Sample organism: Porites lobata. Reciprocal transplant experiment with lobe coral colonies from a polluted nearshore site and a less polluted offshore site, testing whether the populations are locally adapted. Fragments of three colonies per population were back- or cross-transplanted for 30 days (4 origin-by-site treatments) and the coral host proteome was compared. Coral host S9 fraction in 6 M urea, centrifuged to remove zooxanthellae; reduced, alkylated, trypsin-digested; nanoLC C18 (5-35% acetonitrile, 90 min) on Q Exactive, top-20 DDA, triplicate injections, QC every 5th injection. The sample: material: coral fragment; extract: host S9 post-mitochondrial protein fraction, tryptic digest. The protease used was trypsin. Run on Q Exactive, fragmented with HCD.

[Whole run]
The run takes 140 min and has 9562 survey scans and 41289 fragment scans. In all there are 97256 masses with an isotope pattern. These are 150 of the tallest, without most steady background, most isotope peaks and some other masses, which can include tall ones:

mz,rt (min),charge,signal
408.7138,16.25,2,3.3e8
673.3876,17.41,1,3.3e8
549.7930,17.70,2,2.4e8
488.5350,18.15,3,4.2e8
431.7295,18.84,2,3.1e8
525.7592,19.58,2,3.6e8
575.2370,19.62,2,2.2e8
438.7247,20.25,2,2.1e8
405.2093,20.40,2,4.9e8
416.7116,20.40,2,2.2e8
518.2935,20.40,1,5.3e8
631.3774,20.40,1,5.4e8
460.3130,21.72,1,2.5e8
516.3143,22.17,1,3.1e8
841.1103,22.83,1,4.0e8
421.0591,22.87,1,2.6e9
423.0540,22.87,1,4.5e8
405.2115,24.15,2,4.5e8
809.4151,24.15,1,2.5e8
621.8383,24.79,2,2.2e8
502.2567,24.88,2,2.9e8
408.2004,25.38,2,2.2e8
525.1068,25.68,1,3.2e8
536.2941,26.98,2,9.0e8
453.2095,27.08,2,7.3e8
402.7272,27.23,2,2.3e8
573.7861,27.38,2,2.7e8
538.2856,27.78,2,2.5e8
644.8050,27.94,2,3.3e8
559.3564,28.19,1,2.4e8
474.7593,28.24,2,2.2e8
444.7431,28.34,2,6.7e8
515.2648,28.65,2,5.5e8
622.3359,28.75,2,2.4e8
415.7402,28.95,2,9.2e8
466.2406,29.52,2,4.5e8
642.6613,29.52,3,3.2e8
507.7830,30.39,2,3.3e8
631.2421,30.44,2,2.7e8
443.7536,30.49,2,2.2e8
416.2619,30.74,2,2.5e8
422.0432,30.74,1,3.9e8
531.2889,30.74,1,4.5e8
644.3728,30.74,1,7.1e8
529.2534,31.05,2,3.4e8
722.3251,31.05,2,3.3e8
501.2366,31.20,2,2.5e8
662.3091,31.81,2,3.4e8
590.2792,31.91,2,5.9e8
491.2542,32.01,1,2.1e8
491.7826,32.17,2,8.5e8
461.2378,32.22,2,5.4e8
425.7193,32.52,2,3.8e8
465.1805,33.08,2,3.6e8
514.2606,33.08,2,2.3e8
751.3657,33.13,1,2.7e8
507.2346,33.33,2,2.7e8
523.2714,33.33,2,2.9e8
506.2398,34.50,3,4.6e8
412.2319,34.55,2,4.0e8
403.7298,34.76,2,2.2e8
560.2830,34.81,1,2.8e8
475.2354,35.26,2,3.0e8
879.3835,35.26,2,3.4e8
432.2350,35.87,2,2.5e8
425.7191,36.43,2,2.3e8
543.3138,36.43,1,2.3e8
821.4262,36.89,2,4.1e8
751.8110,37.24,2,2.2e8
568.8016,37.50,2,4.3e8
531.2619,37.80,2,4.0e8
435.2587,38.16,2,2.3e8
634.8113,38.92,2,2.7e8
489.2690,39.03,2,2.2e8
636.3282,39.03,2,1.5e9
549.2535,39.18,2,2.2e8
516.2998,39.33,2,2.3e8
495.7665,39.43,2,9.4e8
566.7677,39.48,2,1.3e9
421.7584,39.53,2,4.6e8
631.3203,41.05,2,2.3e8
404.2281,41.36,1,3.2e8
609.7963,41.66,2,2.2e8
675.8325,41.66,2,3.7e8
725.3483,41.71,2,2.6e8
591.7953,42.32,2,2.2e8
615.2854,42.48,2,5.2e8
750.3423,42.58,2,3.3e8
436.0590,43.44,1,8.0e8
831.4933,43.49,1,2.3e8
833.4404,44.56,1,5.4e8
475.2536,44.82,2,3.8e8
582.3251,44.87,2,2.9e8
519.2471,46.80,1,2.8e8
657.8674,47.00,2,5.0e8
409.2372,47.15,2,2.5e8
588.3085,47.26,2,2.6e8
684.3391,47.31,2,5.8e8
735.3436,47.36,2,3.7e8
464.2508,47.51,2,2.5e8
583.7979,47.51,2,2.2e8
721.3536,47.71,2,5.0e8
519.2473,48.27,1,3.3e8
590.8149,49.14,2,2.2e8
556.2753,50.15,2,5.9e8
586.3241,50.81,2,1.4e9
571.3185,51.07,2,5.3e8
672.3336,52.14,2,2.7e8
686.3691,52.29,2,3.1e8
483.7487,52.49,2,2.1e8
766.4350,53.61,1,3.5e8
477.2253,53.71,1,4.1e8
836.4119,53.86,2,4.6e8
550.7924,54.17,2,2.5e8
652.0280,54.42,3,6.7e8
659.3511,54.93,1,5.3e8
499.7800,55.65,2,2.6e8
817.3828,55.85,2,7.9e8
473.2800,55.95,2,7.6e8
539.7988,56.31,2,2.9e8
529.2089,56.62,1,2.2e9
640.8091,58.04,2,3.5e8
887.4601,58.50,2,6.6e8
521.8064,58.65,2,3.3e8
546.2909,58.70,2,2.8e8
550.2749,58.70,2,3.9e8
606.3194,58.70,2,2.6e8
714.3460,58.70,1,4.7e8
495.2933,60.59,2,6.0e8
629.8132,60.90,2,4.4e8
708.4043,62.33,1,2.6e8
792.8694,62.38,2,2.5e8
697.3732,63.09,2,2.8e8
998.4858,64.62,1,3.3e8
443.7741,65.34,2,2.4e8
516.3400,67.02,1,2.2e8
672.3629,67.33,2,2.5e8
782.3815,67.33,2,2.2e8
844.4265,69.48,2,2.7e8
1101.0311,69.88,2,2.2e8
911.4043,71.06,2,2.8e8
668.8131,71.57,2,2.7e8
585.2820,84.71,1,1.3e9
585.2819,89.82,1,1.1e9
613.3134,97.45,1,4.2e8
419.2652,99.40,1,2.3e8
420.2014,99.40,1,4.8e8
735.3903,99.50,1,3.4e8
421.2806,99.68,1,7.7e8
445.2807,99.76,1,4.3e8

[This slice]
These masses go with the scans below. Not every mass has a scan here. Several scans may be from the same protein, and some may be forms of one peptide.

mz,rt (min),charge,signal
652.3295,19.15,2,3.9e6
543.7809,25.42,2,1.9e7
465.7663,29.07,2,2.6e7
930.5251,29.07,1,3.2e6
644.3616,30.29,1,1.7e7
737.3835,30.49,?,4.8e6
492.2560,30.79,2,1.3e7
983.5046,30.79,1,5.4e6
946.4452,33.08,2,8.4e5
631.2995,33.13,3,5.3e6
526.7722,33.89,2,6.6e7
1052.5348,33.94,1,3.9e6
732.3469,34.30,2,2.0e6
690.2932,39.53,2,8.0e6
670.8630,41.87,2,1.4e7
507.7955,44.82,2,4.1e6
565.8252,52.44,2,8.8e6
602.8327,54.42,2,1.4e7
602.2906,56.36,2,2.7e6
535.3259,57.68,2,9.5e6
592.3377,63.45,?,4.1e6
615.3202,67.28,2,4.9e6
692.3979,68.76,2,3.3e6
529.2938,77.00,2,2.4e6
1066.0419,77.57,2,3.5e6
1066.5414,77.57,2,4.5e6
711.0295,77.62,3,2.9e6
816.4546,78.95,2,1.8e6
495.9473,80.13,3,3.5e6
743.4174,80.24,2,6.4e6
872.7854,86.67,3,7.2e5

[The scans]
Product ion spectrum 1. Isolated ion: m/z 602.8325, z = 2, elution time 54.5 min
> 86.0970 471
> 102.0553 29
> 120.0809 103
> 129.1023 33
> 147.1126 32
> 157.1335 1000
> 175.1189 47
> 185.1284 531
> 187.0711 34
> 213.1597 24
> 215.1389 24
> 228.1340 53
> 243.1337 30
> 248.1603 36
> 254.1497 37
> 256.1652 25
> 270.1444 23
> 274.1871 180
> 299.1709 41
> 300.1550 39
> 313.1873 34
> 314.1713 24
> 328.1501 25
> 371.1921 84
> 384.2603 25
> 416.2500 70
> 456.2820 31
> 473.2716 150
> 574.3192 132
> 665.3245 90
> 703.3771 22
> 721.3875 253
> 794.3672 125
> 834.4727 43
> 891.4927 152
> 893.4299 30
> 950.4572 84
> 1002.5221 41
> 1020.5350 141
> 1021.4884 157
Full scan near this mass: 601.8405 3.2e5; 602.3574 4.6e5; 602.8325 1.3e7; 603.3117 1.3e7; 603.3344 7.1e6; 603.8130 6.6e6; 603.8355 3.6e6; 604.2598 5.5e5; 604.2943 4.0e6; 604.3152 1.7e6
Call: AIEGIFTGPATK
Certainty: 99%
Protein: Amine oxidase domain-containing protein (PLOB_00037913, A0ABN8P9T5)
Interpreted peaks: immonium L/I 86.0970, immonium E 102.0553, immonium F 120.0809, y1-H2O 129.1023, y1 147.1126, a2 157.1335, b2 185.1284, int EG 187.0711, int IE-CO 215.1389, int IE 243.1337, y2 248.1603, int PAT 270.1444, int IEG 300.1550, b3 314.1713, b4 371.1921, y4 416.2500, y5 473.2716, y6 574.3192, y7-H2O 703.3771, y7 721.3875, y8 834.4727, y9 891.4927, y10-H2O 1002.5221, y10 1020.5350

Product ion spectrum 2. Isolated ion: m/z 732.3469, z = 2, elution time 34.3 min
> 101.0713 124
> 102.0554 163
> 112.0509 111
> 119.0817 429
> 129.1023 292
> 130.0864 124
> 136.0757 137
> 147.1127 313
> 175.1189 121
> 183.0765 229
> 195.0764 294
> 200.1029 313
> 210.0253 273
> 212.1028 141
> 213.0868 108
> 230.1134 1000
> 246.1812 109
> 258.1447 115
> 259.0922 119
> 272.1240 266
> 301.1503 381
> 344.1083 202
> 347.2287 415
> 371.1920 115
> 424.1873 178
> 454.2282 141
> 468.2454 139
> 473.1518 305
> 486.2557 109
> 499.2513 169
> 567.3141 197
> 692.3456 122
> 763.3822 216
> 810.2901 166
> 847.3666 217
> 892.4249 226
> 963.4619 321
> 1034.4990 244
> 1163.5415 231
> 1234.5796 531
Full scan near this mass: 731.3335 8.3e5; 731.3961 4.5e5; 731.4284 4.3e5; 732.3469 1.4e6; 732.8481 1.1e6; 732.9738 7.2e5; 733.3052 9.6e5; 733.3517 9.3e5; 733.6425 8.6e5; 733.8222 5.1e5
Call: TQAEAAEATEDSLK
Certainty: 99%
Protein: Leucine-rich repeat flightless-interacting protein 2 (PLOB_00021716, A0ABN8RJY3)
Interpreted peaks: immonium Q 101.0713, immonium E 102.0554, y1-H2O 129.1023, y1-NH3 130.0864, y1 147.1127, int QA 200.1029, b2-H2O 212.1028, b2-NH3 213.0868, b2 230.1134, int AEA 272.1240, b3 301.1503, y3 347.2287, y6 692.3456, y7 763.3822, y8 892.4249, y9 963.4619, y10 1034.4990, y11 1163.5415, y12 1234.5796

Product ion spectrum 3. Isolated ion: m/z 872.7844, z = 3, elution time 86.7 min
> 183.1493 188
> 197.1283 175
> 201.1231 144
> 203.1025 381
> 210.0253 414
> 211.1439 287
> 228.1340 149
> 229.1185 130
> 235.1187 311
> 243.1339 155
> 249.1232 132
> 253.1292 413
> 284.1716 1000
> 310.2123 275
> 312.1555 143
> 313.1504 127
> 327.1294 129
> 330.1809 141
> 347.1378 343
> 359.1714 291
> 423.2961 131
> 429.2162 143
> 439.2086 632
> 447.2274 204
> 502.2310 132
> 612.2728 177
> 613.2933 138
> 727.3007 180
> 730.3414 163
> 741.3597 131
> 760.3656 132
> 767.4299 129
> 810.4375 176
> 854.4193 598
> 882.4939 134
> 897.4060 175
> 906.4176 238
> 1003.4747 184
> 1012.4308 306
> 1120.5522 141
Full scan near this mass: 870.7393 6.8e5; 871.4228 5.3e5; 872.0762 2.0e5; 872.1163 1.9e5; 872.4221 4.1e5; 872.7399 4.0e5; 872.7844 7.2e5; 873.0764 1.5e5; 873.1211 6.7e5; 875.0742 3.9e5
Call: FTVSSDSSLPVILN[Deamidated]SGEPLVLEQSP
Certainty: 35%
Alternative assignments: FTVSSDSSLPVILNSGEPLVLEQSP with an M+1 precursor, 25%
The extra dalton could be deamidation or an isotope peak.
Protein: alpha-amylase (PLOB_00041997, A0ABN8PDQ1), if the peptide is right
Interpreted peaks under the best match: y2 203.1025, b2 249.1232, y3-H2O 313.1504, b3-H2O 330.1809, y7-H2O 767.4299, y8 882.4939, b9-H2O 906.4176, b10-H2O 1003.4747, b11 1120.5522

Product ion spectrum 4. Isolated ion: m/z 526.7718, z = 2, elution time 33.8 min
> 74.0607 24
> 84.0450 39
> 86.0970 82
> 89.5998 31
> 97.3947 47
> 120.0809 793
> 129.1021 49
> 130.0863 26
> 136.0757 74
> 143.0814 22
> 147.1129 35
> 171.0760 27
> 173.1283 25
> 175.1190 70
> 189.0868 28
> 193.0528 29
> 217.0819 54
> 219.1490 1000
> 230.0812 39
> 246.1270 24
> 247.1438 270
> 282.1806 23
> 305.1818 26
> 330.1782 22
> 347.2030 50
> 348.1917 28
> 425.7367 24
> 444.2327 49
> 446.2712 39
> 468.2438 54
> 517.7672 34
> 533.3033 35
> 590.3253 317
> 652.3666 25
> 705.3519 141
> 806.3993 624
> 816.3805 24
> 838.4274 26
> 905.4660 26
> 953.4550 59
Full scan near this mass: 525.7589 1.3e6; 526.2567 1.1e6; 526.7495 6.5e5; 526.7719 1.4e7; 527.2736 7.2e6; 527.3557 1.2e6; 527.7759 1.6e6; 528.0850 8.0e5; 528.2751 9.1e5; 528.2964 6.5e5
Call: FVTDGSVTAR
Certainty: 99%
Protein: CUB domain-containing protein (PLOB_00036759, A0ABN8P4G2)
Interpreted peaks: immonium T 74.0607, immonium F 120.0809, y1 175.1190, int TD-CO 189.0868, int TD 217.0819, a2 219.1490, b2 247.1438, b3-H2O 330.1782, y3 347.2030, b3 348.1917, y9-H2O++ 444.2327, y4 446.2712, precursor-H2O++ 517.7672, y5 533.3033, y6 590.3253, y7 705.3519, y8 806.3993, y9 905.4660

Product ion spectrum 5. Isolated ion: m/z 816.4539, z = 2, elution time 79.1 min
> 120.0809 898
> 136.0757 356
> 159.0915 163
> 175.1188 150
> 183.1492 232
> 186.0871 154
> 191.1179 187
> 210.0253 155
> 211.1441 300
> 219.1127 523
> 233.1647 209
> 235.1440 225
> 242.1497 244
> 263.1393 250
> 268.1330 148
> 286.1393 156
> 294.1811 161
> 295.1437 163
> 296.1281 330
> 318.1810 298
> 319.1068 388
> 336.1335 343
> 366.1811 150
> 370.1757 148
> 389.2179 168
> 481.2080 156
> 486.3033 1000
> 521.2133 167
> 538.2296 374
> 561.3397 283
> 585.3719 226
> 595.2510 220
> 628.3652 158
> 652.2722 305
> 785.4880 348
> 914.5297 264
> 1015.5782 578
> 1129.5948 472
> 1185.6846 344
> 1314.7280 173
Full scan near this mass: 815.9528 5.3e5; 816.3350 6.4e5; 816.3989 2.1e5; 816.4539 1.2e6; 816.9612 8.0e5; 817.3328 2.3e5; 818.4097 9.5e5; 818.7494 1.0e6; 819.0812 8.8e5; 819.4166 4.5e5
Call: FAVEGLTESLVPTLR
Certainty: 99%
Protein: Retinol dehydrogenase 8 (PLOB_00043872, A0ABN8PMI4)
Interpreted peaks: immonium F 120.0809, y1 175.1188, a2 191.1179, b2 219.1127, int VEG 286.1393, b3 318.1810, y4 486.3033, y5 585.3719, y7 785.4880, y8 914.5297, y9 1015.5782, y11 1185.6846, y12 1314.7280

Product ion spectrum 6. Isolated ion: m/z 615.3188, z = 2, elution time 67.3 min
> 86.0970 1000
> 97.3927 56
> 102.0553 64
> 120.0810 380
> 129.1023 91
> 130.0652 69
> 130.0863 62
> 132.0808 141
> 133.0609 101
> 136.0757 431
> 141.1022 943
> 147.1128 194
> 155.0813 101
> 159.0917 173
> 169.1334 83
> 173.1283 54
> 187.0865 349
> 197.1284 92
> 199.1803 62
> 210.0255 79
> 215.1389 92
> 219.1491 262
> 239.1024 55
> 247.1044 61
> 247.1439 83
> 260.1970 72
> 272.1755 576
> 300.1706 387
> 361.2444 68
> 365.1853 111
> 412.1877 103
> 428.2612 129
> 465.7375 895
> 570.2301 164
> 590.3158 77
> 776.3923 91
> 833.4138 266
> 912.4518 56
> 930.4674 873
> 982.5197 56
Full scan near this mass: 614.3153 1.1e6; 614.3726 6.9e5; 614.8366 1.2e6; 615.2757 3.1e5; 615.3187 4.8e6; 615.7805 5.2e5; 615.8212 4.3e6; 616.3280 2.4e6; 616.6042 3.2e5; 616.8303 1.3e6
Call: LWPGWNDTLK
Certainty: 99%
Protein: Amine oxidase domain-containing protein (PLOB_00037913, A0ABN8P9T5)
Interpreted peaks: immonium L/I 86.0970, y1-H2O 129.1023, y1-NH3 130.0863, y1 147.1128, int PG 155.0813, immonium W 159.0917, int TL-H2O 197.1284, int TL 215.1389, y2 260.1970, a2 272.1755, b2 300.1706, y3 361.2444, y8++ 465.7375, int PGWND 570.2301, y5 590.3158, y6 776.3923, y7 833.4138, y8-H2O 912.4518, y8 930.4674

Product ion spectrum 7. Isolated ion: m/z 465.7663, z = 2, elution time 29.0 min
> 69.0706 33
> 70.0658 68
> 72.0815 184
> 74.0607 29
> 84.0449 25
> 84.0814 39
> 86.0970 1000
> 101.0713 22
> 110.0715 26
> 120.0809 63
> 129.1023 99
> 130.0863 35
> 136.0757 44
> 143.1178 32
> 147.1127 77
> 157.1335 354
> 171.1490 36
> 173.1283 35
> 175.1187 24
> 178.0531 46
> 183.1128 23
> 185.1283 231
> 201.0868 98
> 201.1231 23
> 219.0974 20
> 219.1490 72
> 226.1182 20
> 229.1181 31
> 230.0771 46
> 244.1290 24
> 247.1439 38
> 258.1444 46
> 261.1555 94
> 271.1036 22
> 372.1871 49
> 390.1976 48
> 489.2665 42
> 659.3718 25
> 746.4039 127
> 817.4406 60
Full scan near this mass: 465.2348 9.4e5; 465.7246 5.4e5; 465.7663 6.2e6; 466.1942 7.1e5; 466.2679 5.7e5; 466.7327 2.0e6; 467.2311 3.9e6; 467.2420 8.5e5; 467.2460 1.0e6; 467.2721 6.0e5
Call: IASGLVENK
Certainty: 99%
Protein: Protein CutA homolog (PLOB_00017066, A0ABN8R8T4)
Interpreted peaks: immonium V 72.0815, immonium E-H2O 84.0449, immonium K-NH3 84.0814, immonium L/I 86.0970, y1-H2O 129.1023, y1-NH3 130.0863, y1 147.1127, a2 157.1335, b2 185.1283, int VE-CO 201.1231, int VE 229.1181, y2-NH3 244.1290, int SGL 258.1444, y2 261.1555, y3-H2O 372.1871, y3 390.1976, y4 489.2665, y6 659.3718, y7 746.4039, y8 817.4406

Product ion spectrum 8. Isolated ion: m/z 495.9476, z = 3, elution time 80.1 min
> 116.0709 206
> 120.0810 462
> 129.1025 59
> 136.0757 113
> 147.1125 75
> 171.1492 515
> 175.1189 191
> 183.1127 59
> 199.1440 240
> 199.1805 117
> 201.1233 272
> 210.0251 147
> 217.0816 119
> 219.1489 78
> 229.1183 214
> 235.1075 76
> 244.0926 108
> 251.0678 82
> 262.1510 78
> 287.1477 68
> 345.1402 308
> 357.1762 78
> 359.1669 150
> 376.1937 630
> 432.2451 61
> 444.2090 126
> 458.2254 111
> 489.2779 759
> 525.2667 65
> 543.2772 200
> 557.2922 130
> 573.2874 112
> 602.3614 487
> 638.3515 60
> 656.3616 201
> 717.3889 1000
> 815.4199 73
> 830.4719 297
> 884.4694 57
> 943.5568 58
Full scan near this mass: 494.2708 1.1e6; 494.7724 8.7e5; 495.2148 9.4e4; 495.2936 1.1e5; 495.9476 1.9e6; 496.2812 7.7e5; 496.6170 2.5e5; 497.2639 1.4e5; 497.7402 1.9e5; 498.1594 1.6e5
Call: VVTDQLLDLLNSR
Certainty: 99%
Protein: Amine oxidase domain-containing protein (PLOB_00037913, A0ABN8P9T5)
Interpreted peaks: a2 171.1492, y1 175.1189, int VT-H2O 183.1127, b2 199.1440, int VT 201.1233, int TD 217.0816, int LD 229.1183, int DQ 244.0926, y2 262.1510, int TDQ 345.1402, int DQL 357.1762, y3-NH3 359.1669, y3 376.1937, int VTDQ 444.2090, int TDQL 458.2254, y4 489.2779, b5-H2O 525.2667, b5 543.2772, y5 602.3614, b6-H2O 638.3515, b6 656.3616, y6 717.3889, y7 830.4719, b8 884.4694, y8 943.5568

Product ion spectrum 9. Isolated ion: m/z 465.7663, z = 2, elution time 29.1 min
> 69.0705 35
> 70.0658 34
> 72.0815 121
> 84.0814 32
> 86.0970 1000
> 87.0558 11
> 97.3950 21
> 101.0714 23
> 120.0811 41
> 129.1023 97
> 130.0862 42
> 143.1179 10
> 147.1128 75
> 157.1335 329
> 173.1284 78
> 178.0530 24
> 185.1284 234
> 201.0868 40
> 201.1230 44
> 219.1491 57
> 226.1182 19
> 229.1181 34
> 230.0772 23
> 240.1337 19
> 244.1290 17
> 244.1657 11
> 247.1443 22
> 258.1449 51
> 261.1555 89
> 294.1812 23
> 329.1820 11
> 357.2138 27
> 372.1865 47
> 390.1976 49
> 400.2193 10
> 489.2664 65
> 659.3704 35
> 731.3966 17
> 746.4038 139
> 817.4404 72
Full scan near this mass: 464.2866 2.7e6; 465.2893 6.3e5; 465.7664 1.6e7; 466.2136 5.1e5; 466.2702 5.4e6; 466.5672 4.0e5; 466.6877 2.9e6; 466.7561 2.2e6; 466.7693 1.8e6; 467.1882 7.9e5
Same precursor as scan 7 and at about the same time. The peaks in common include that scan's b2, y1, y2, y3, y4, y6, y7 and y8.
Call: IASGLVENK
Certainty: 99%
Protein: Protein CutA homolog (PLOB_00017066, A0ABN8R8T4)
Interpreted peaks: immonium V 72.0815, immonium K-NH3 84.0814, immonium L/I 86.0970, immonium N 87.0558, y1-H2O 129.1023, y1-NH3 130.0862, y1 147.1128, a2 157.1335, b2 185.1284, int VE-CO 201.1230, int VE 229.1181, int SGL-H2O 240.1337, y2-NH3 244.1290, a3 244.1657, int SGL 258.1449, y2 261.1555, b4 329.1820, int SGLV 357.2138, y3-H2O 372.1865, y3 390.1976, y8-H2O++ 400.2193, y4 489.2664, y6 659.3704, y7 746.4038, y8 817.4404

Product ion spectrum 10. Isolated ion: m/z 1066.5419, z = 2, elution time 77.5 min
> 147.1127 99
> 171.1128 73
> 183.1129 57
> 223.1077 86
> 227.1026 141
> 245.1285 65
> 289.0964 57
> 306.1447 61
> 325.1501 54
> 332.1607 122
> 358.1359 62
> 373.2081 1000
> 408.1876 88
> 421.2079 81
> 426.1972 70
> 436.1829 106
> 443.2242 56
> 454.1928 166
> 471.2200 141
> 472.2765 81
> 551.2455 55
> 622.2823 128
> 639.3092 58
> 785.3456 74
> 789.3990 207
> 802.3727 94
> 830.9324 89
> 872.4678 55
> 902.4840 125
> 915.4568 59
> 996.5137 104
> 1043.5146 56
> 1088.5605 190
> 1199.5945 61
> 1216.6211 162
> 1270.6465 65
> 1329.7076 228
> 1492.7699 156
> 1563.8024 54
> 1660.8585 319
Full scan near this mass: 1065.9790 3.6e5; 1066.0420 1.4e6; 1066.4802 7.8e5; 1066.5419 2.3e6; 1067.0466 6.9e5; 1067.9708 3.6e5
Call: LGEGNPAYLQWISETVPEK with an M+1 precursor
Certainty: 99%
Protein: Protein CutA homolog (PLOB_00017066, A0ABN8R8T4)
Interpreted peaks: y1 147.1127, b2 171.1128, int PE 227.1026, int PAY 332.1607, int GEGN 358.1359, y3 373.2081, a5 443.2242, b5-NH3 454.1928, b5 471.2200, y4 472.2765, b6-NH3 551.2455, b7-NH3 622.2823, b7 639.3092, b8-NH3 785.3456, y7 789.3990, b8 802.3727, y14++ 830.9324, y8 902.4840, b9 915.4568, b10 1043.5146, y9 1088.5605, y10-NH3 1199.5945, y10 1216.6211, y11 1329.7076, y12 1492.7699, y13 1563.8024, y14 1660.8585

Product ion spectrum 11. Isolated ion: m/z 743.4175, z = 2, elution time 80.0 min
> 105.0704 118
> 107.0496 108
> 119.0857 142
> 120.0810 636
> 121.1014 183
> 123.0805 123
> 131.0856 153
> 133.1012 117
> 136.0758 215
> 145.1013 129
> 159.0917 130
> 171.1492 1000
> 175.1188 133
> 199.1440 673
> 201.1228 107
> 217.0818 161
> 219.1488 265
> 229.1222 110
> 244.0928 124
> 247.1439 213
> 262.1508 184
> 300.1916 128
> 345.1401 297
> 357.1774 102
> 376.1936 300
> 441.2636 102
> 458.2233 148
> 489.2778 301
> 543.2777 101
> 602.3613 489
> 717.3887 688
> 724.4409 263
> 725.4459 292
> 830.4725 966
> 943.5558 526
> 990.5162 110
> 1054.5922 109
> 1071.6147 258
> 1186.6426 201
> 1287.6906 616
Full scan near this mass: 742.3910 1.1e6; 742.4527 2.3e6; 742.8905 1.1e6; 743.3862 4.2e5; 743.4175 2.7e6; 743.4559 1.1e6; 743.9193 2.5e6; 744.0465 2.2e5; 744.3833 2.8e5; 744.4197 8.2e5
The same neutral mass as scan 8, in a different charge state and at about the same time. The peaks in common include scan 8's y1, y2, y3, y4, y5, y6, y7 and y8.
Call: VVTDQLLDLLNSR
Certainty: 99%
Protein: Amine oxidase domain-containing protein (PLOB_00037913, A0ABN8P9T5)
Interpreted peaks: a2 171.1492, y1 175.1188, b2 199.1440, int VT 201.1228, int TD 217.0818, int DQ 244.0928, y2 262.1508, b3 300.1916, int TDQ 345.1401, int DQL 357.1774, y3 376.1936, int TDQL 458.2233, y4 489.2778, b5 543.2777, y5 602.3613, y6 717.3887, y7 830.4725, y8 943.5558, y9-NH3 1054.5922, y9 1071.6147, y10 1186.6426, y11 1287.6906

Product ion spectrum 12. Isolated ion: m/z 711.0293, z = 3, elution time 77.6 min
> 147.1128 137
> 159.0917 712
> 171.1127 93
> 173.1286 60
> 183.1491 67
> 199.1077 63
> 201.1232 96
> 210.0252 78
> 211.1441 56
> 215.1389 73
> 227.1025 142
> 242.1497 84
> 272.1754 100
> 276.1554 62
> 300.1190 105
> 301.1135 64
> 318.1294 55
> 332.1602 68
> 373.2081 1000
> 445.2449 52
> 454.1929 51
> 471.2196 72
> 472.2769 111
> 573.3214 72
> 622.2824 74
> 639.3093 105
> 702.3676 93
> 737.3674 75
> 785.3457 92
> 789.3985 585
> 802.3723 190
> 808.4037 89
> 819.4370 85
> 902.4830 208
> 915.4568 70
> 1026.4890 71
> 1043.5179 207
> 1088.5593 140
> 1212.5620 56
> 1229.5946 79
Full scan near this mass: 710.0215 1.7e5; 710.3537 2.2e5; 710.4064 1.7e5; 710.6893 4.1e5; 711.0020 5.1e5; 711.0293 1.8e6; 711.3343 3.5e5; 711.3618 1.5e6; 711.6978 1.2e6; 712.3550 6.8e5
Call: LGEGNPAYLQWISETVPEK
Certainty: 99%
Protein: Protein CutA homolog (PLOB_00017066, A0ABN8R8T4)
Interpreted peaks: y1 147.1128, immonium W 159.0917, b2 171.1127, int IS-CO 173.1286, int PE-CO 199.1077, int IS 201.1232, int PE 227.1025, int LQ 242.1497, y2 276.1554, int SET-H2O 300.1190, int EGN 301.1135, int SET 318.1294, int PAY 332.1602, y3 373.2081, int PAYL 445.2449, b5-NH3 454.1929, b5 471.2196, y4 472.2769, y5 573.3214, b7-NH3 622.2824, b7 639.3093, y6 702.3676, b8-NH3 785.3457, y7 789.3985, b8 802.3723, y8 902.4830, b9 915.4568, b10-NH3 1026.4890, b10 1043.5179, y9 1088.5593, b11-NH3 1212.5620, b11 1229.5946

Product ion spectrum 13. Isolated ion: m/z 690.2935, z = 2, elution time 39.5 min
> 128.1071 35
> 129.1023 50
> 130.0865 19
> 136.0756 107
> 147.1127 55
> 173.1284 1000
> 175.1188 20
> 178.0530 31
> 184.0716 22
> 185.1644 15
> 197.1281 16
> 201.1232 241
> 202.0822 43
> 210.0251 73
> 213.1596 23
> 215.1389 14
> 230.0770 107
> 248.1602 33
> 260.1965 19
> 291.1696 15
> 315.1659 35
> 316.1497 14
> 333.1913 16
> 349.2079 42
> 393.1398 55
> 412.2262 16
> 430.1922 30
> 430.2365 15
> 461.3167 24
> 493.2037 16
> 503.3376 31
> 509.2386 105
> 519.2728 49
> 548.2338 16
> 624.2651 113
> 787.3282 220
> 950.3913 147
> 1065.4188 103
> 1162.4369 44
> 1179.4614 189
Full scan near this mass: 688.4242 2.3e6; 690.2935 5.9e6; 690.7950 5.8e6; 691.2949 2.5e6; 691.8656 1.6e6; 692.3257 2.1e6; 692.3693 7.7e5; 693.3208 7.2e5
Call: SINDYYDC[Carbamidomethyl]TTK
Certainty: 99%
Protein: Amine oxidase domain-containing protein (PLOB_00037913, A0ABN8P9T5)
Interpreted peaks: y1-H2O 129.1023, y1-NH3 130.0865, immonium Y 136.0756, y1 147.1127, a2 173.1284, b2 201.1232, int ND-CO 202.0822, int ND 230.0770, y2 248.1602, b3 315.1659, y3 349.2079, int NDY 393.1398, b4 430.1922, y4 509.2386, y5 624.2651, y6 787.3282, y7 950.3913, y8 1065.4188, y9-NH3 1162.4369, y9 1179.4614

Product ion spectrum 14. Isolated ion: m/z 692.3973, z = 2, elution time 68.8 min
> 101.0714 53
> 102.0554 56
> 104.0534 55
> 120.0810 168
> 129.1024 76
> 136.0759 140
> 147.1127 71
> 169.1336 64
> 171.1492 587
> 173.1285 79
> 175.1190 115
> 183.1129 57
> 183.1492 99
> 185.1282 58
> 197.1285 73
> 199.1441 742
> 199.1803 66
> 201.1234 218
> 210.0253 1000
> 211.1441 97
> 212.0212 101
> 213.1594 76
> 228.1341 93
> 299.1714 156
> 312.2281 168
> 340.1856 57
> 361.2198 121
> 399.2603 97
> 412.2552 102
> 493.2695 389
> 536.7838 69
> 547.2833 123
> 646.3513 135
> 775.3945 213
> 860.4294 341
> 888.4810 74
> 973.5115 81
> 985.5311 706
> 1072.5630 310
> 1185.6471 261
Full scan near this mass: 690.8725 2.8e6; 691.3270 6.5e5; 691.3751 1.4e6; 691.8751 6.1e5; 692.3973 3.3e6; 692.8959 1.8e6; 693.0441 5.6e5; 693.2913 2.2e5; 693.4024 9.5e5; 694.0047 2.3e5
Call: VVLSPLEVADSVR
Certainty: 99%
Protein: Retinol dehydrogenase 8 (PLOB_00043872, A0ABN8PMI4)
Interpreted peaks: immonium E 102.0554, a2 171.1492, int LS-CO 173.1285, y1 175.1190, int LS-H2O 183.1129, int PL-CO 183.1492, b2 199.1441, int LS 201.1234, int PL 211.1441, int VL 213.1594, b3 312.2281, int PLE 340.1856, y3 361.2198, b4 399.2603, y9++ 493.2695, y10++ 536.7838, y5 547.2833, y6 646.3513, y7 775.3945, y8 888.4810, y9 985.5311, y10 1072.5630, y11 1185.6471

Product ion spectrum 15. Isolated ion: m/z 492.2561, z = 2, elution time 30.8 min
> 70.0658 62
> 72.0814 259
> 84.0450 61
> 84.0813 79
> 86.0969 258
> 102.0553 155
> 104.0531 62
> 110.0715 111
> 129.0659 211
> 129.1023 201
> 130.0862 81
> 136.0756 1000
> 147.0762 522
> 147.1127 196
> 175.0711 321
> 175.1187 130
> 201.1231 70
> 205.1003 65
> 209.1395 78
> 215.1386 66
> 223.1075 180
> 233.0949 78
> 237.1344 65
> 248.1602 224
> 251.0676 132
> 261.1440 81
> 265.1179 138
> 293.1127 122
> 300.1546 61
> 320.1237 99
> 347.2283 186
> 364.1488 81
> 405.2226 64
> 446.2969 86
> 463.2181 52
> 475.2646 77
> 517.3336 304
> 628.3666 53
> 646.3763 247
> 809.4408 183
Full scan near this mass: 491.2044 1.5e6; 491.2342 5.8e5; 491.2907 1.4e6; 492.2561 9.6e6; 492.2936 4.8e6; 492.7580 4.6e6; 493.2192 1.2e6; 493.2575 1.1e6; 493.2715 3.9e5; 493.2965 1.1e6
Call: SSYEAVVTK
Certainty: 99%
Protein: Amine oxidase domain-containing protein (PLOB_00037913, A0ABN8P9T5)
Interpreted peaks: immonium V 72.0814, immonium E-H2O 84.0450, immonium K-NH3 84.0813, immonium E 102.0553, y1-H2O 129.1023, y1-NH3 130.0862, immonium Y 136.0756, a2 147.0762, y1 147.1127, b2 175.0711, int VT 201.1231, y4-NH3++ 215.1386, y2 248.1602, int YE-CO 265.1179, int YE 293.1127, int EAV 300.1546, b3-H2O 320.1237, y3 347.2283, int YEA 364.1488, y7++ 405.2226, y4 446.2969, int YEAV 463.2181, y5 517.3336, y6-H2O 628.3666, y6 646.3763, y7 809.4408

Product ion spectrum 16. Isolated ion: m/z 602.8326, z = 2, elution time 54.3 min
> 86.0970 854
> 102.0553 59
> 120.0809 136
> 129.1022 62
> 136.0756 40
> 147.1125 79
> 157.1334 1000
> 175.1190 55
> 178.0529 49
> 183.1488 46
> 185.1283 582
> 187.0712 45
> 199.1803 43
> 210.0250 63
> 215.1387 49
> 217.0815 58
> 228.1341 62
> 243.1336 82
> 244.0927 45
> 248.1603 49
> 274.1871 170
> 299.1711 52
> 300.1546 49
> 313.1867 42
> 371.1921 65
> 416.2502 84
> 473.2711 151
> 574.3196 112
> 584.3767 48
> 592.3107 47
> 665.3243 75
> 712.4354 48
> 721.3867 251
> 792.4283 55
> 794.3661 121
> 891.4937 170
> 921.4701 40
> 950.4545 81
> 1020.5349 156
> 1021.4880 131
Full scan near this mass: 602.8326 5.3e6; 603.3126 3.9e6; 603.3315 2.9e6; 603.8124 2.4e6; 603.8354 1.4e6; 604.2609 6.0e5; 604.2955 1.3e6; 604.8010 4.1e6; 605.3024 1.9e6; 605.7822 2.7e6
The same precursor as scan 1 and at about the same time. Recurring here: scan 1's y1, y2, y4, y5, y6, y7, y9 and y10.
Call: AIEGIFTGPATK
Certainty: 99%
Protein: Amine oxidase domain-containing protein (PLOB_00037913, A0ABN8P9T5)
Interpreted peaks: immonium L/I 86.0970, immonium E 102.0553, immonium F 120.0809, y1-H2O 129.1022, y1 147.1125, a2 157.1334, b2 185.1283, int EG 187.0712, int IE-CO 215.1387, int IE 243.1336, y2 248.1603, int IEG 300.1546, b4 371.1921, y4 416.2502, y5 473.2711, y6 574.3196, y7 721.3867, y9 891.4937, y10 1020.5349

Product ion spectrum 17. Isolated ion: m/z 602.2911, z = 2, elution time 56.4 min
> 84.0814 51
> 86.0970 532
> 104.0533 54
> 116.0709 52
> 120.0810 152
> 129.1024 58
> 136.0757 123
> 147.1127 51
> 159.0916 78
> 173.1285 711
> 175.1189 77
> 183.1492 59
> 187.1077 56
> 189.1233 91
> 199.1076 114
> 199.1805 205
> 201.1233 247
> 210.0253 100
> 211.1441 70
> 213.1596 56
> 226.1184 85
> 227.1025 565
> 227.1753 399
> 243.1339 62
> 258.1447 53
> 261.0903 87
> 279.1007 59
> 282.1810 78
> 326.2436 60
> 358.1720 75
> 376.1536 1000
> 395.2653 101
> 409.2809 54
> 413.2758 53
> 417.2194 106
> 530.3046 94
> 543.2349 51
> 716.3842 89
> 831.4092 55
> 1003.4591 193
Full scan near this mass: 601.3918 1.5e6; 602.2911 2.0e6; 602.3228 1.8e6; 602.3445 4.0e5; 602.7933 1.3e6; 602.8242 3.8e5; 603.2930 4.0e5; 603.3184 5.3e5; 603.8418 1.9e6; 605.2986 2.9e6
Call: SLGDDWLQNR
Certainty: 99%
Protein: alpha-amylase (PLOB_00041997, A0ABN8PDQ1)
Interpreted peaks: immonium L/I 86.0970, immonium W 159.0916, a2 173.1285, y1 175.1189, b2 201.1233, b3 258.1447, y3 417.2194, y4 530.3046, y5 716.3842, y6 831.4092, y8 1003.4591

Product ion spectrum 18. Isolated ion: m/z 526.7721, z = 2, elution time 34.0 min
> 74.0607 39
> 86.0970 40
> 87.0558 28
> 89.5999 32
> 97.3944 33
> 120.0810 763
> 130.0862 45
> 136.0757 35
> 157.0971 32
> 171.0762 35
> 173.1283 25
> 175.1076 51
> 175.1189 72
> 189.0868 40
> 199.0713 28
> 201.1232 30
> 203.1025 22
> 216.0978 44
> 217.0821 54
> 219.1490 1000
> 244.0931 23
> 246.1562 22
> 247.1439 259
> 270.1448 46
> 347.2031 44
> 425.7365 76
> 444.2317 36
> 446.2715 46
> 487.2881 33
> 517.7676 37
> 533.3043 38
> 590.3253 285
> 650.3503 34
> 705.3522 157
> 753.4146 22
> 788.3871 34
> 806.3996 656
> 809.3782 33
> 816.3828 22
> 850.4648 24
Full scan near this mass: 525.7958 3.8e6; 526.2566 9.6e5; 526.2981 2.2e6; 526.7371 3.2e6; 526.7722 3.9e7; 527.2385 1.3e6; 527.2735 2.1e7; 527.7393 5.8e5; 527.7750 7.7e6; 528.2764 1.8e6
The same precursor as scan 4 and at about the same time. The peaks in common include that scan's b2, y1, y3, y4, y5, y6, y7 and y8.
Call: FVTDGSVTAR
Certainty: 99%
Protein: CUB domain-containing protein (PLOB_00036759, A0ABN8P4G2)
Interpreted peaks: immonium T 74.0607, immonium F 120.0810, int VT-CO 173.1283, y1 175.1189, int TD-CO 189.0868, int TD-H2O 199.0713, int VT 201.1232, int TD 217.0821, a2 219.1490, y2 246.1562, b2 247.1439, y3 347.2031, y9-H2O++ 444.2317, y4 446.2715, precursor-H2O++ 517.7676, y5 533.3043, y6 590.3253, y7 705.3522, y8-H2O 788.3871, y8 806.3996

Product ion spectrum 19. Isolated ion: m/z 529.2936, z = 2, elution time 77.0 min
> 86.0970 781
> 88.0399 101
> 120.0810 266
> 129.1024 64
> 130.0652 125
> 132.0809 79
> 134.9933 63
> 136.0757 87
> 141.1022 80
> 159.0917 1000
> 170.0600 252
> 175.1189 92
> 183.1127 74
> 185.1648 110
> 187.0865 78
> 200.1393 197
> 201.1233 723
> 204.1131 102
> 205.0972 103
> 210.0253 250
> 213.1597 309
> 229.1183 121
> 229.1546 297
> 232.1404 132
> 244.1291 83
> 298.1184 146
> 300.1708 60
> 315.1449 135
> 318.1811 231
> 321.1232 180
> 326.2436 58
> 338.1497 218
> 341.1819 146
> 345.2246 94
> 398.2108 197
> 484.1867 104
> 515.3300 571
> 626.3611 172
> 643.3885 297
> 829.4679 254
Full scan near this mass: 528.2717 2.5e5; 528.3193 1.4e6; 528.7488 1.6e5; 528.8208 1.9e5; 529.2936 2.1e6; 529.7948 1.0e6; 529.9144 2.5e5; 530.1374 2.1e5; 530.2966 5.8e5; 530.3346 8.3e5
Call: DIWQGLLGR
Certainty: 99%
Protein: Retinol dehydrogenase 8 (PLOB_00043872, A0ABN8PMI4)
Interpreted peaks: immonium L/I 86.0970, a1 88.0399, immonium W 159.0917, y1 175.1189, a2 201.1233, b2 229.1183, y2 232.1404, int IW 300.1708, int WQ 315.1449, y3 345.2246, y5 515.3300, y6-NH3 626.3611, y6 643.3885, y7 829.4679

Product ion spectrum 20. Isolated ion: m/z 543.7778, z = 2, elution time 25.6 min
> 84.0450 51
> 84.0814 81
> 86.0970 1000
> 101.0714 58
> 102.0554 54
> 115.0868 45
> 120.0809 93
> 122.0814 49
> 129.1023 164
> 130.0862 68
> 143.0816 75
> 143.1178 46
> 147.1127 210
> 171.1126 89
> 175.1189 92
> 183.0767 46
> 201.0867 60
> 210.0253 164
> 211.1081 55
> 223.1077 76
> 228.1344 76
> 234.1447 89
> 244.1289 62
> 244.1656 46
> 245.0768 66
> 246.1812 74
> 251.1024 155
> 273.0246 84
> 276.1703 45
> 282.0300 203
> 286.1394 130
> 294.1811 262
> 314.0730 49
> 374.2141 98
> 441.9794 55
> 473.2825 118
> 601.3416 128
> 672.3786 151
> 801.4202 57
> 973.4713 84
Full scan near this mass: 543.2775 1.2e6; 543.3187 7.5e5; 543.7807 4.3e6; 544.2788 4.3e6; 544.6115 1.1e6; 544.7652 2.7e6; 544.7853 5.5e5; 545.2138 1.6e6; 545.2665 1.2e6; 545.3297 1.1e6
Call: LGDEAQVQAR
Certainty: 90%
Protein: Amine oxidase domain-containing protein (PLOB_00037913, A0ABN8P9T5)
Interpreted peaks: immonium E-H2O 84.0450, immonium L/I 86.0970, immonium Q 101.0714, immonium E 102.0554, a2 143.1178, b2 171.1126, y1 175.1189, int EA-H2O 183.0767, int EA 201.0867, int QV 228.1344, int DE 245.0768, b3 286.1394, y3 374.2141, y4 473.2825, y5 601.3416, y6 672.3786, y7 801.4202, y9 973.4713

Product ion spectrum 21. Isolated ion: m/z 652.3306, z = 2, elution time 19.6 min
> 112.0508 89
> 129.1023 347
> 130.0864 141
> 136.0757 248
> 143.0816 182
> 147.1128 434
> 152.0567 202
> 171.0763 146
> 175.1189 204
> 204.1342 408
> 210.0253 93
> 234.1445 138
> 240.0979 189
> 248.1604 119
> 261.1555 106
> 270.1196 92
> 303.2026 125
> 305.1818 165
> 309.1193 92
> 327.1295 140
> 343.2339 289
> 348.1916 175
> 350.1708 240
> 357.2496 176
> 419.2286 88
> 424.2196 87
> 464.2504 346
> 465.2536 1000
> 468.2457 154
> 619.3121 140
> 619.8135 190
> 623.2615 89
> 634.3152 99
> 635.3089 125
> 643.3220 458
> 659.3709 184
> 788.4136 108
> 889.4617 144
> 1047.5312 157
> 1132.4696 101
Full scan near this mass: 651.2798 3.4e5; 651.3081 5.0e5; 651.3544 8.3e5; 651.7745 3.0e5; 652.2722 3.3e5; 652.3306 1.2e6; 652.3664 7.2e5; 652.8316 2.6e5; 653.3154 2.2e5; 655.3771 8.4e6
Call: QQSATEGSATPVK
Certainty: 99%
Protein: Signal transducing adapter molecule 2 (PLOB_00011957, A0ABN8QWR5)
Interpreted peaks: y1-H2O 129.1023, y1-NH3 130.0864, y1 147.1128, b2-NH3 240.0979, b3-NH3 327.1295, y3 343.2339, precursor-H2O++ 643.3220, y7 659.3709, y8 788.4136, y9 889.4617, y11 1047.5312

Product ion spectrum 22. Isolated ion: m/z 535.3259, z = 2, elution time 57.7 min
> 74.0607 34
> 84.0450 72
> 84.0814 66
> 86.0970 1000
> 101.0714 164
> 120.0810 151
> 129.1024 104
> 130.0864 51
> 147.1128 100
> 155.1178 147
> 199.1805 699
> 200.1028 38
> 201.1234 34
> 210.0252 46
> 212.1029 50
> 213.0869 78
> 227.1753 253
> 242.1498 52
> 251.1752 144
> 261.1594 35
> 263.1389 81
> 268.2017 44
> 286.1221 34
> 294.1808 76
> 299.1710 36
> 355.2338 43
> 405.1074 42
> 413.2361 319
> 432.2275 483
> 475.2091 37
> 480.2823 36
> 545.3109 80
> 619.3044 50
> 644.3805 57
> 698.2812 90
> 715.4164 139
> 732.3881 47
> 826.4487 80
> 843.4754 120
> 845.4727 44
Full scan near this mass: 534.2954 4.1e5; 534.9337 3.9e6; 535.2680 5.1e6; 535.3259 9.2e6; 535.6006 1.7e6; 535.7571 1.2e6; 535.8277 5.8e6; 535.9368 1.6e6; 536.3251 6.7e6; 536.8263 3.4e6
Call: LIQAVLPGMK
Certainty: 99%
Protein: Retinol dehydrogenase 8 (PLOB_00043872, A0ABN8PMI4)
Interpreted peaks: immonium Q-NH3 84.0450, immonium K-NH3 84.0814, immonium L/I 86.0970, immonium Q 101.0714, y1-H2O 129.1024, y1-NH3 130.0864, y1 147.1128, a2 199.1805, int QA 200.1028, b2 227.1753, int IQ 242.1498, int PGM 286.1221, int QAV 299.1710, b3 355.2338, y4 432.2275, y5 545.3109, y6 644.3805, y7 715.4164, y8-NH3 826.4487, y8 843.4754

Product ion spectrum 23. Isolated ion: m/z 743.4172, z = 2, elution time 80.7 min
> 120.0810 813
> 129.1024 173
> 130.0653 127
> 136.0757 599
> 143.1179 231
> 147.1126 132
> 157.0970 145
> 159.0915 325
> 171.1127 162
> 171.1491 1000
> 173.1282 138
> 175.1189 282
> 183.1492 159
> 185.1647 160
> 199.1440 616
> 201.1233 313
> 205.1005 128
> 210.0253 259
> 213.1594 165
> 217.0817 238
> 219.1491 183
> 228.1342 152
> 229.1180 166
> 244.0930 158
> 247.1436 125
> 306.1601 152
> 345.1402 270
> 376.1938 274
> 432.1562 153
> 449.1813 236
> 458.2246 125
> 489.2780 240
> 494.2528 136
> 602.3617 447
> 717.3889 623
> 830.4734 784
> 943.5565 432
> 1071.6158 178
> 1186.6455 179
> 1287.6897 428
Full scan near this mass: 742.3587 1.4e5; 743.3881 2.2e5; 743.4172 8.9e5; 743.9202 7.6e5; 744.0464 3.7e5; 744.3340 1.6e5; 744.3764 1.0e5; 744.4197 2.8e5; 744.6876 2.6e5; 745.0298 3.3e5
The same precursor as scan 11. Recurring here: scan 11's y4, y5, y6, y7, y8, y9, y10 and y11.
Call: VVTDQLLDLLNSR
Certainty: 99%
Protein: Amine oxidase domain-containing protein (PLOB_00037913, A0ABN8P9T5)
Interpreted peaks: a2 171.1491, int VT-CO 173.1282, y1 175.1189, b2 199.1440, int VT 201.1233, int TD 217.0817, int LN 228.1342, int LD 229.1180, int DQ 244.0930, int TDQ 345.1402, y3 376.1938, int TDQL 458.2246, y4 489.2780, y5 602.3617, y6 717.3889, y7 830.4734, y8 943.5565, y9 1071.6158, y10 1186.6455, y11 1287.6897

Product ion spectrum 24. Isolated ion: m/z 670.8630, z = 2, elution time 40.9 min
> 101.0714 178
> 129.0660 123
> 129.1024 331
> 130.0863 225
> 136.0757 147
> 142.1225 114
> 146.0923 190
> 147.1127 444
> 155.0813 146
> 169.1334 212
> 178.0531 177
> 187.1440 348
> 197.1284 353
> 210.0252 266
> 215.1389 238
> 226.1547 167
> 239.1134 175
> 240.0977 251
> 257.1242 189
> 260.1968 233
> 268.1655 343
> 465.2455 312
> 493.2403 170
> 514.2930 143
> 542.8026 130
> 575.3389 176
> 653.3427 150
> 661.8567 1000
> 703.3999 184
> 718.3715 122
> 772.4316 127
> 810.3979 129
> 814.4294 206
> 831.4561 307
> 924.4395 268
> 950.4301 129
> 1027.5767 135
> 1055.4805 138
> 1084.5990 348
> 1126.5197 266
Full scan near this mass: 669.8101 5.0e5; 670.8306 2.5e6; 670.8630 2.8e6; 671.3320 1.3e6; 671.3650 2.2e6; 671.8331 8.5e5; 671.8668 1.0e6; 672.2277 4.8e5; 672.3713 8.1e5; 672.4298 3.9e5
Call: QQGPVQQSDLLK
Certainty: 99%
Protein: Amine oxidase domain-containing protein (PLOB_00037913, A0ABN8P9T5)
Interpreted peaks: a1 101.0714, y1-H2O 129.1024, y1-NH3 130.0863, y1 147.1127, int GP 155.0813, int PV-CO 169.1334, int PV 197.1284, b2-H2O 239.1134, b2-NH3 240.0977, b2 257.1242, y2 260.1968, b5-NH3 493.2403, y9++ 514.2930, y10++ 542.8026, y5 575.3389, precursor-H2O++ 661.8567, y6 703.3999, y7-NH3 814.4294, y7 831.4561, b9-H2O 950.4301, y9 1027.5767, y10 1084.5990

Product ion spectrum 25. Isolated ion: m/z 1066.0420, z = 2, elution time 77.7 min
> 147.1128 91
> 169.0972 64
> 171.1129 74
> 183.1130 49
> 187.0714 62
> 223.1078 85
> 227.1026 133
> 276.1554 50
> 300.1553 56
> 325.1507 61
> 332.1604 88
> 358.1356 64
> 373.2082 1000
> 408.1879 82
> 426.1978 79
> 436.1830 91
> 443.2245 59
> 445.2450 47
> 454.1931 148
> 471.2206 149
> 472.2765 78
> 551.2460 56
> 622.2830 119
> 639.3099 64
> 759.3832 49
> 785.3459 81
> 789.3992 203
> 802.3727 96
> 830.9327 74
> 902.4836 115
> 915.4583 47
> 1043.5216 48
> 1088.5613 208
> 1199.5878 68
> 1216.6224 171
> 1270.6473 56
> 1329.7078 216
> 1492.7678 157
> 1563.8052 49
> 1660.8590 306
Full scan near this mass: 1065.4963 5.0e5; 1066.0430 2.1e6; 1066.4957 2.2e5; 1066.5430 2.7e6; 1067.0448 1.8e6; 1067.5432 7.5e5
The same neutral mass as scan 12, in a different charge state and at about the same time. Shared peaks include that scan's b10, y1, y2, y3, y4, y7, y8 and y9.
Call: LGEGNPAYLQWISETVPEK
Certainty: 99%
Protein: Protein CutA homolog (PLOB_00017066, A0ABN8R8T4)
Interpreted peaks: y1 147.1128, int PA 169.0972, b2 171.1129, int GE 187.0714, int PE 227.1026, y2 276.1554, b3 300.1553, int PAY 332.1604, int GEGN 358.1356, y3 373.2082, a5 443.2245, int PAYL 445.2450, b5-NH3 454.1931, b5 471.2206, y4 472.2765, b6-NH3 551.2460, b7-NH3 622.2830, b7 639.3099, int PAYLQW 759.3832, b8-NH3 785.3459, y7 789.3992, b8 802.3727, y14++ 830.9327, y8 902.4836, b9 915.4583, b10 1043.5216, y9 1088.5613, y10-NH3 1199.5878, y10 1216.6224, y11 1329.7078, y12 1492.7678, y13 1563.8052, y14 1660.8590

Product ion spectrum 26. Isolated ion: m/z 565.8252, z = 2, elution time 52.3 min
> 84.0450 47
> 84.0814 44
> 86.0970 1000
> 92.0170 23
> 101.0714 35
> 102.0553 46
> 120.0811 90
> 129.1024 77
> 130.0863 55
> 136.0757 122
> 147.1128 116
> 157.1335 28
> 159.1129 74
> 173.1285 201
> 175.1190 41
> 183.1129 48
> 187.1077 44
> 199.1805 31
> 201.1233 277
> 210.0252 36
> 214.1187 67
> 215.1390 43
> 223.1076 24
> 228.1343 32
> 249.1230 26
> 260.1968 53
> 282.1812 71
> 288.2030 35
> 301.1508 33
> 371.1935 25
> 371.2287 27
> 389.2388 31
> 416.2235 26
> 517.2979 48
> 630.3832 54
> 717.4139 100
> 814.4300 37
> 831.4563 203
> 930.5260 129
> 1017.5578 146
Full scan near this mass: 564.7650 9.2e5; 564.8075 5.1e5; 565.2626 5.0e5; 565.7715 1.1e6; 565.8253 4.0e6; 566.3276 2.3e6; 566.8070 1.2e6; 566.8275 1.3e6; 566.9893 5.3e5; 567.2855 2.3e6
Call: ISVNSLQELK
Certainty: 99%
Protein: Amine oxidase domain-containing protein (PLOB_00037913, A0ABN8P9T5)
Interpreted peaks: immonium E-H2O 84.0450, immonium K-NH3 84.0814, immonium L/I 86.0970, immonium Q 101.0714, immonium E 102.0553, y1-H2O 129.1024, y1-NH3 130.0863, y1 147.1128, int SV-CO 159.1129, a2 173.1285, b2-H2O 183.1129, int SV 187.1077, b2 201.1233, int VN 214.1187, y2 260.1968, b3-H2O 282.1812, int SVN 301.1508, int LQE 371.1935, y3-H2O 371.2287, y3 389.2388, y4 517.2979, y5 630.3832, y6 717.4139, y7-NH3 814.4300, y7 831.4563, y8 930.5260, y9 1017.5578

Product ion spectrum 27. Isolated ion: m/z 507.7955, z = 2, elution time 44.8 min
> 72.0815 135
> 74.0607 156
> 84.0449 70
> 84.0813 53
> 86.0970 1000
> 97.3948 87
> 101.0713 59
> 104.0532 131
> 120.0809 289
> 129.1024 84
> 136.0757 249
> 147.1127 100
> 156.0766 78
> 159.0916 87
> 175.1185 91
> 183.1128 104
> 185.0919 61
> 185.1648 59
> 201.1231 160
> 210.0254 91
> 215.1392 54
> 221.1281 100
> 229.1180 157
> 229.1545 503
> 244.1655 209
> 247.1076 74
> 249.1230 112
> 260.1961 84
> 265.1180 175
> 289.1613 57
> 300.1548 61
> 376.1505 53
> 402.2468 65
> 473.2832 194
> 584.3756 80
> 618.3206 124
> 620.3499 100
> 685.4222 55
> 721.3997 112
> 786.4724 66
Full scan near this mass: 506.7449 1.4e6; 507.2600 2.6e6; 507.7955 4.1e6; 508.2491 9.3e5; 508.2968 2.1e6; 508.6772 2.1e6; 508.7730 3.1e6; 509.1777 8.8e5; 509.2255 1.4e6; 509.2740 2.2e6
Call: LDTTIQVPK
Certainty: 99%
Protein: alpha-amylase (PLOB_00041997, A0ABN8PDQ1)
Interpreted peaks: immonium V 72.0815, immonium T 74.0607, immonium Q-NH3 84.0449, immonium K-NH3 84.0813, immonium L/I 86.0970, immonium Q 101.0713, y1-H2O 129.1024, y1 147.1127, a2 201.1231, b2 229.1180, y2 244.1655, y5 584.3756, y6 685.4222, y7 786.4724

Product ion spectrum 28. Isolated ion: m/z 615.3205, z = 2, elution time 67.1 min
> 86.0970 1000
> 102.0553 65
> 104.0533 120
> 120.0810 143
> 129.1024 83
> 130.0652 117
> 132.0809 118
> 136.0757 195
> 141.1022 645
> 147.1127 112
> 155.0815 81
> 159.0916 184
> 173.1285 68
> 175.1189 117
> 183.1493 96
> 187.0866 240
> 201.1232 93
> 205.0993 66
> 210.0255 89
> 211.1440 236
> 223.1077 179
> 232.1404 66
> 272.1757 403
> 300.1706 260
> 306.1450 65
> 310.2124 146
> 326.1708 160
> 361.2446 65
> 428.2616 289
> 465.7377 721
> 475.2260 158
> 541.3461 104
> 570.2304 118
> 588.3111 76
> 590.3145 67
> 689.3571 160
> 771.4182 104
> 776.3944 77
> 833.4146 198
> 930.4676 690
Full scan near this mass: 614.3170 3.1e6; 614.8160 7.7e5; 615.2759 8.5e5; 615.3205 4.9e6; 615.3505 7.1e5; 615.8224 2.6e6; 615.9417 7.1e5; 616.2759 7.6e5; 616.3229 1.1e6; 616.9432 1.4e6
Same precursor as scan 6 and at about the same time. Recurring here: scan 6's b2, y1, y3, y5, y6, y7, y8 and y8++.
Call: LWPGWNDTLK
Certainty: 99%
Protein: Amine oxidase domain-containing protein (PLOB_00037913, A0ABN8P9T5)
Interpreted peaks: immonium L/I 86.0970, y1-H2O 129.1024, y1 147.1127, int PG 155.0815, immonium W 159.0916, a2 272.1757, b2 300.1706, y3 361.2446, y8++ 465.7377, int PGWND 570.2304, y5 590.3145, y6 776.3944, y7 833.4146, y8 930.4676

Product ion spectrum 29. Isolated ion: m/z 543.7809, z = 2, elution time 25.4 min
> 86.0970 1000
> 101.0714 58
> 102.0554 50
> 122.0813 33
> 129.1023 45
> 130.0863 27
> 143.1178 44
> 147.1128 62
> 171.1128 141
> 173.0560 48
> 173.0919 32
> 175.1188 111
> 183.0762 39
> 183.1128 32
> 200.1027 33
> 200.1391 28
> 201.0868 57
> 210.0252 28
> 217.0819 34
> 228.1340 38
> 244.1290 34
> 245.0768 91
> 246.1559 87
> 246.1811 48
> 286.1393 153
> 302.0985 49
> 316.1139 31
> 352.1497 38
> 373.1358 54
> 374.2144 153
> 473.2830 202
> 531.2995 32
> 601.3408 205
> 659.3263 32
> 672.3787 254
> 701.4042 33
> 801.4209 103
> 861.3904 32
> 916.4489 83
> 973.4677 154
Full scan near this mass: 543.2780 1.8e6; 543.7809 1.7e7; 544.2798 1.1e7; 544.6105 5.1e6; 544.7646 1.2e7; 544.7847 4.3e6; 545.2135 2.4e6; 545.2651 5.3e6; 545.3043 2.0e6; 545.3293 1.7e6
The same precursor as scan 20 and at about the same time. The peaks in common include that scan's b3, y1, y3, y4, y5, y6, y7 and y9.
Call: LGDEAQVQAR
Certainty: 99%
Protein: Amine oxidase domain-containing protein (PLOB_00037913, A0ABN8P9T5)
Interpreted peaks: immonium L/I 86.0970, immonium Q 101.0714, immonium E 102.0554, a2 143.1178, b2 171.1128, int GD 173.0560, int EA-CO 173.0919, y1 175.1188, int EA-H2O 183.0762, int AQ 200.1027, int QV-CO 200.1391, int EA 201.0868, int DE-CO 217.0819, int QV 228.1340, int DE 245.0768, y2 246.1559, b3 286.1393, int GDE 302.0985, int DEA 316.1139, int GDEA 373.1358, y3 374.2144, y4 473.2830, y5 601.3408, y6 672.3787, y7 801.4209, y8 916.4489, y9 973.4677

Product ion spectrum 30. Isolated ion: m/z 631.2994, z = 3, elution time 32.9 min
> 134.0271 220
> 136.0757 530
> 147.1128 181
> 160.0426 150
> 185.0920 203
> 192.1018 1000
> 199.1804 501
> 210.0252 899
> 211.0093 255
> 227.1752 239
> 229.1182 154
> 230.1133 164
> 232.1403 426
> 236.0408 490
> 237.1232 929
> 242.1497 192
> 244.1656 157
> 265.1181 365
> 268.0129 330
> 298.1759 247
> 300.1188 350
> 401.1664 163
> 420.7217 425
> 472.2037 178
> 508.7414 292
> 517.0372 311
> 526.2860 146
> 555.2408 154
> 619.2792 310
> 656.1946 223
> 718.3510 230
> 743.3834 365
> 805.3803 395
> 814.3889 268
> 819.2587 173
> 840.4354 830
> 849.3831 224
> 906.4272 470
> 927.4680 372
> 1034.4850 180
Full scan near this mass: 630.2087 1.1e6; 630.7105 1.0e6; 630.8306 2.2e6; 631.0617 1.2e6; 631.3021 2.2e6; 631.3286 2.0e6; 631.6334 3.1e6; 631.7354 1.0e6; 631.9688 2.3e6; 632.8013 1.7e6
Call: YTPSDTATQSPPQSFHK
Certainty: 90%
Protein: Amine oxidase domain-containing protein (PLOB_00037913, A0ABN8P9T5)
Interpreted peaks: immonium Y 136.0757, y1 147.1128, a2 237.1232, b2 265.1181, int PSD 300.1188, int TPSD 401.1664, y7++ 420.7217, int PSDTA 472.2037, y6 743.3834, y15-H2O++ 805.3803, y15++ 814.3889, y7 840.4354, y8 927.4680

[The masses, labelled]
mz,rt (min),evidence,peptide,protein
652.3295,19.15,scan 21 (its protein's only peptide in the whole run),QQSATEGSATPVK,Signal transducing adapter molecule 2 (A0ABN8QWR5) (rests on one peptide)
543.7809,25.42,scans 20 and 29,LGDEAQVQAR,Amine oxidase domain-containing protein (A0ABN8P9T5)
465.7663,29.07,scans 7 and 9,IASGLVENK,Protein CutA homolog (A0ABN8R8T4)
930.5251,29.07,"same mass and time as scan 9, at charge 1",IASGLVENK,Protein CutA homolog (A0ABN8R8T4)
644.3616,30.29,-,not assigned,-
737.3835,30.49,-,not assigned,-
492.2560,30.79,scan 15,SSYEAVVTK,Amine oxidase domain-containing protein (A0ABN8P9T5)
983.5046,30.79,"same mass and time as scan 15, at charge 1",SSYEAVVTK,Amine oxidase domain-containing protein (A0ABN8P9T5)
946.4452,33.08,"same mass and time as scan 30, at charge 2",YTPSDTATQSPPQSFHK,Amine oxidase domain-containing protein (A0ABN8P9T5)
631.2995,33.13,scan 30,YTPSDTATQSPPQSFHK,Amine oxidase domain-containing protein (A0ABN8P9T5)
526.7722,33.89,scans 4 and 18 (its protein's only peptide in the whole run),FVTDGSVTAR,CUB domain-containing protein (A0ABN8P4G2) (rests on one peptide)
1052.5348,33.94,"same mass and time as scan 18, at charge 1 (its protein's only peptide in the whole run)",FVTDGSVTAR,CUB domain-containing protein (A0ABN8P4G2) (rests on one peptide)
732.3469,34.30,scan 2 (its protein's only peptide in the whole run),TQAEAAEATEDSLK,Leucine-rich repeat flightless-interacting protein 2 (A0ABN8RJY3) (rests on one peptide)
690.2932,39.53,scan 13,SINDYYDC[Carbamidomethyl]TTK,Amine oxidase domain-containing protein (A0ABN8P9T5)
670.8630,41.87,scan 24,QQGPVQQSDLLK,Amine oxidase domain-containing protein (A0ABN8P9T5)
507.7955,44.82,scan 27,LDTTIQVPK,alpha-amylase (A0ABN8PDQ1)
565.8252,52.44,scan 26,ISVNSLQELK,Amine oxidase domain-containing protein (A0ABN8P9T5)
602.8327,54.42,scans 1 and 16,AIEGIFTGPATK,Amine oxidase domain-containing protein (A0ABN8P9T5)
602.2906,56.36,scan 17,SLGDDWLQNR,alpha-amylase (A0ABN8PDQ1)
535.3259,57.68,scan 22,LIQAVLPGMK,Retinol dehydrogenase 8 (A0ABN8PMI4)
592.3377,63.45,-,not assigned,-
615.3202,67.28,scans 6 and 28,LWPGWNDTLK,Amine oxidase domain-containing protein (A0ABN8P9T5)
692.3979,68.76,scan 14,VVLSPLEVADSVR,Retinol dehydrogenase 8 (A0ABN8PMI4)
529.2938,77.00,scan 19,DIWQGLLGR,Retinol dehydrogenase 8 (A0ABN8PMI4)
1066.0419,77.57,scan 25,LGEGNPAYLQWISETVPEK,Protein CutA homolog (A0ABN8R8T4)
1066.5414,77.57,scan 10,LGEGNPAYLQWISETVPEK with an M+1 precursor,Protein CutA homolog (A0ABN8R8T4)
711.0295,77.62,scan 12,LGEGNPAYLQWISETVPEK,Protein CutA homolog (A0ABN8R8T4)
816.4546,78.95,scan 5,FAVEGLTESLVPTLR,Retinol dehydrogenase 8 (A0ABN8PMI4)
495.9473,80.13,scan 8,VVTDQLLDLLNSR,Amine oxidase domain-containing protein (A0ABN8P9T5)
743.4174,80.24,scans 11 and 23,VVTDQLLDLLNSR,Amine oxidase domain-containing protein (A0ABN8P9T5)
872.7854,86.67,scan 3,FTVSSDSSLPVILN[Deamidated]SGEPLVLEQSP (only a guess),"alpha-amylase (A0ABN8PDQ1), if the peptide is right"

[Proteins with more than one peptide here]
- Scans 1, 6, 8, 11, 13, 15, 16, 20, 23, 24, 26, 28, 29 and 30: 9 peptides of Amine oxidase domain-containing protein (PLOB_00037913, A0ABN8P9T5). These scans cover residues 41-50, 71-82, 235-244, 253-276, 302-310, 318-327 and 458-486 of its 653 residues.
- Scans 5, 14, 19 and 22: 4 peptides of Retinol dehydrogenase 8 (PLOB_00043872, A0ABN8PMI4). These scans cover residues 183-192, 222-236, 342-350 and 359-371 of its 417 residues.
- Scans 7, 9, 10, 12 and 25: 2 peptides of Protein CutA homolog (PLOB_00017066, A0ABN8R8T4). These scans cover residues 50-58 and 119-137 of its 137 residues.
- Scans 17 and 27: 2 peptides of alpha-amylase (PLOB_00041997, A0ABN8PDQ1). These scans cover residues 218-226 and 388-397 of its 475 residues. Scan 3 may belong here too.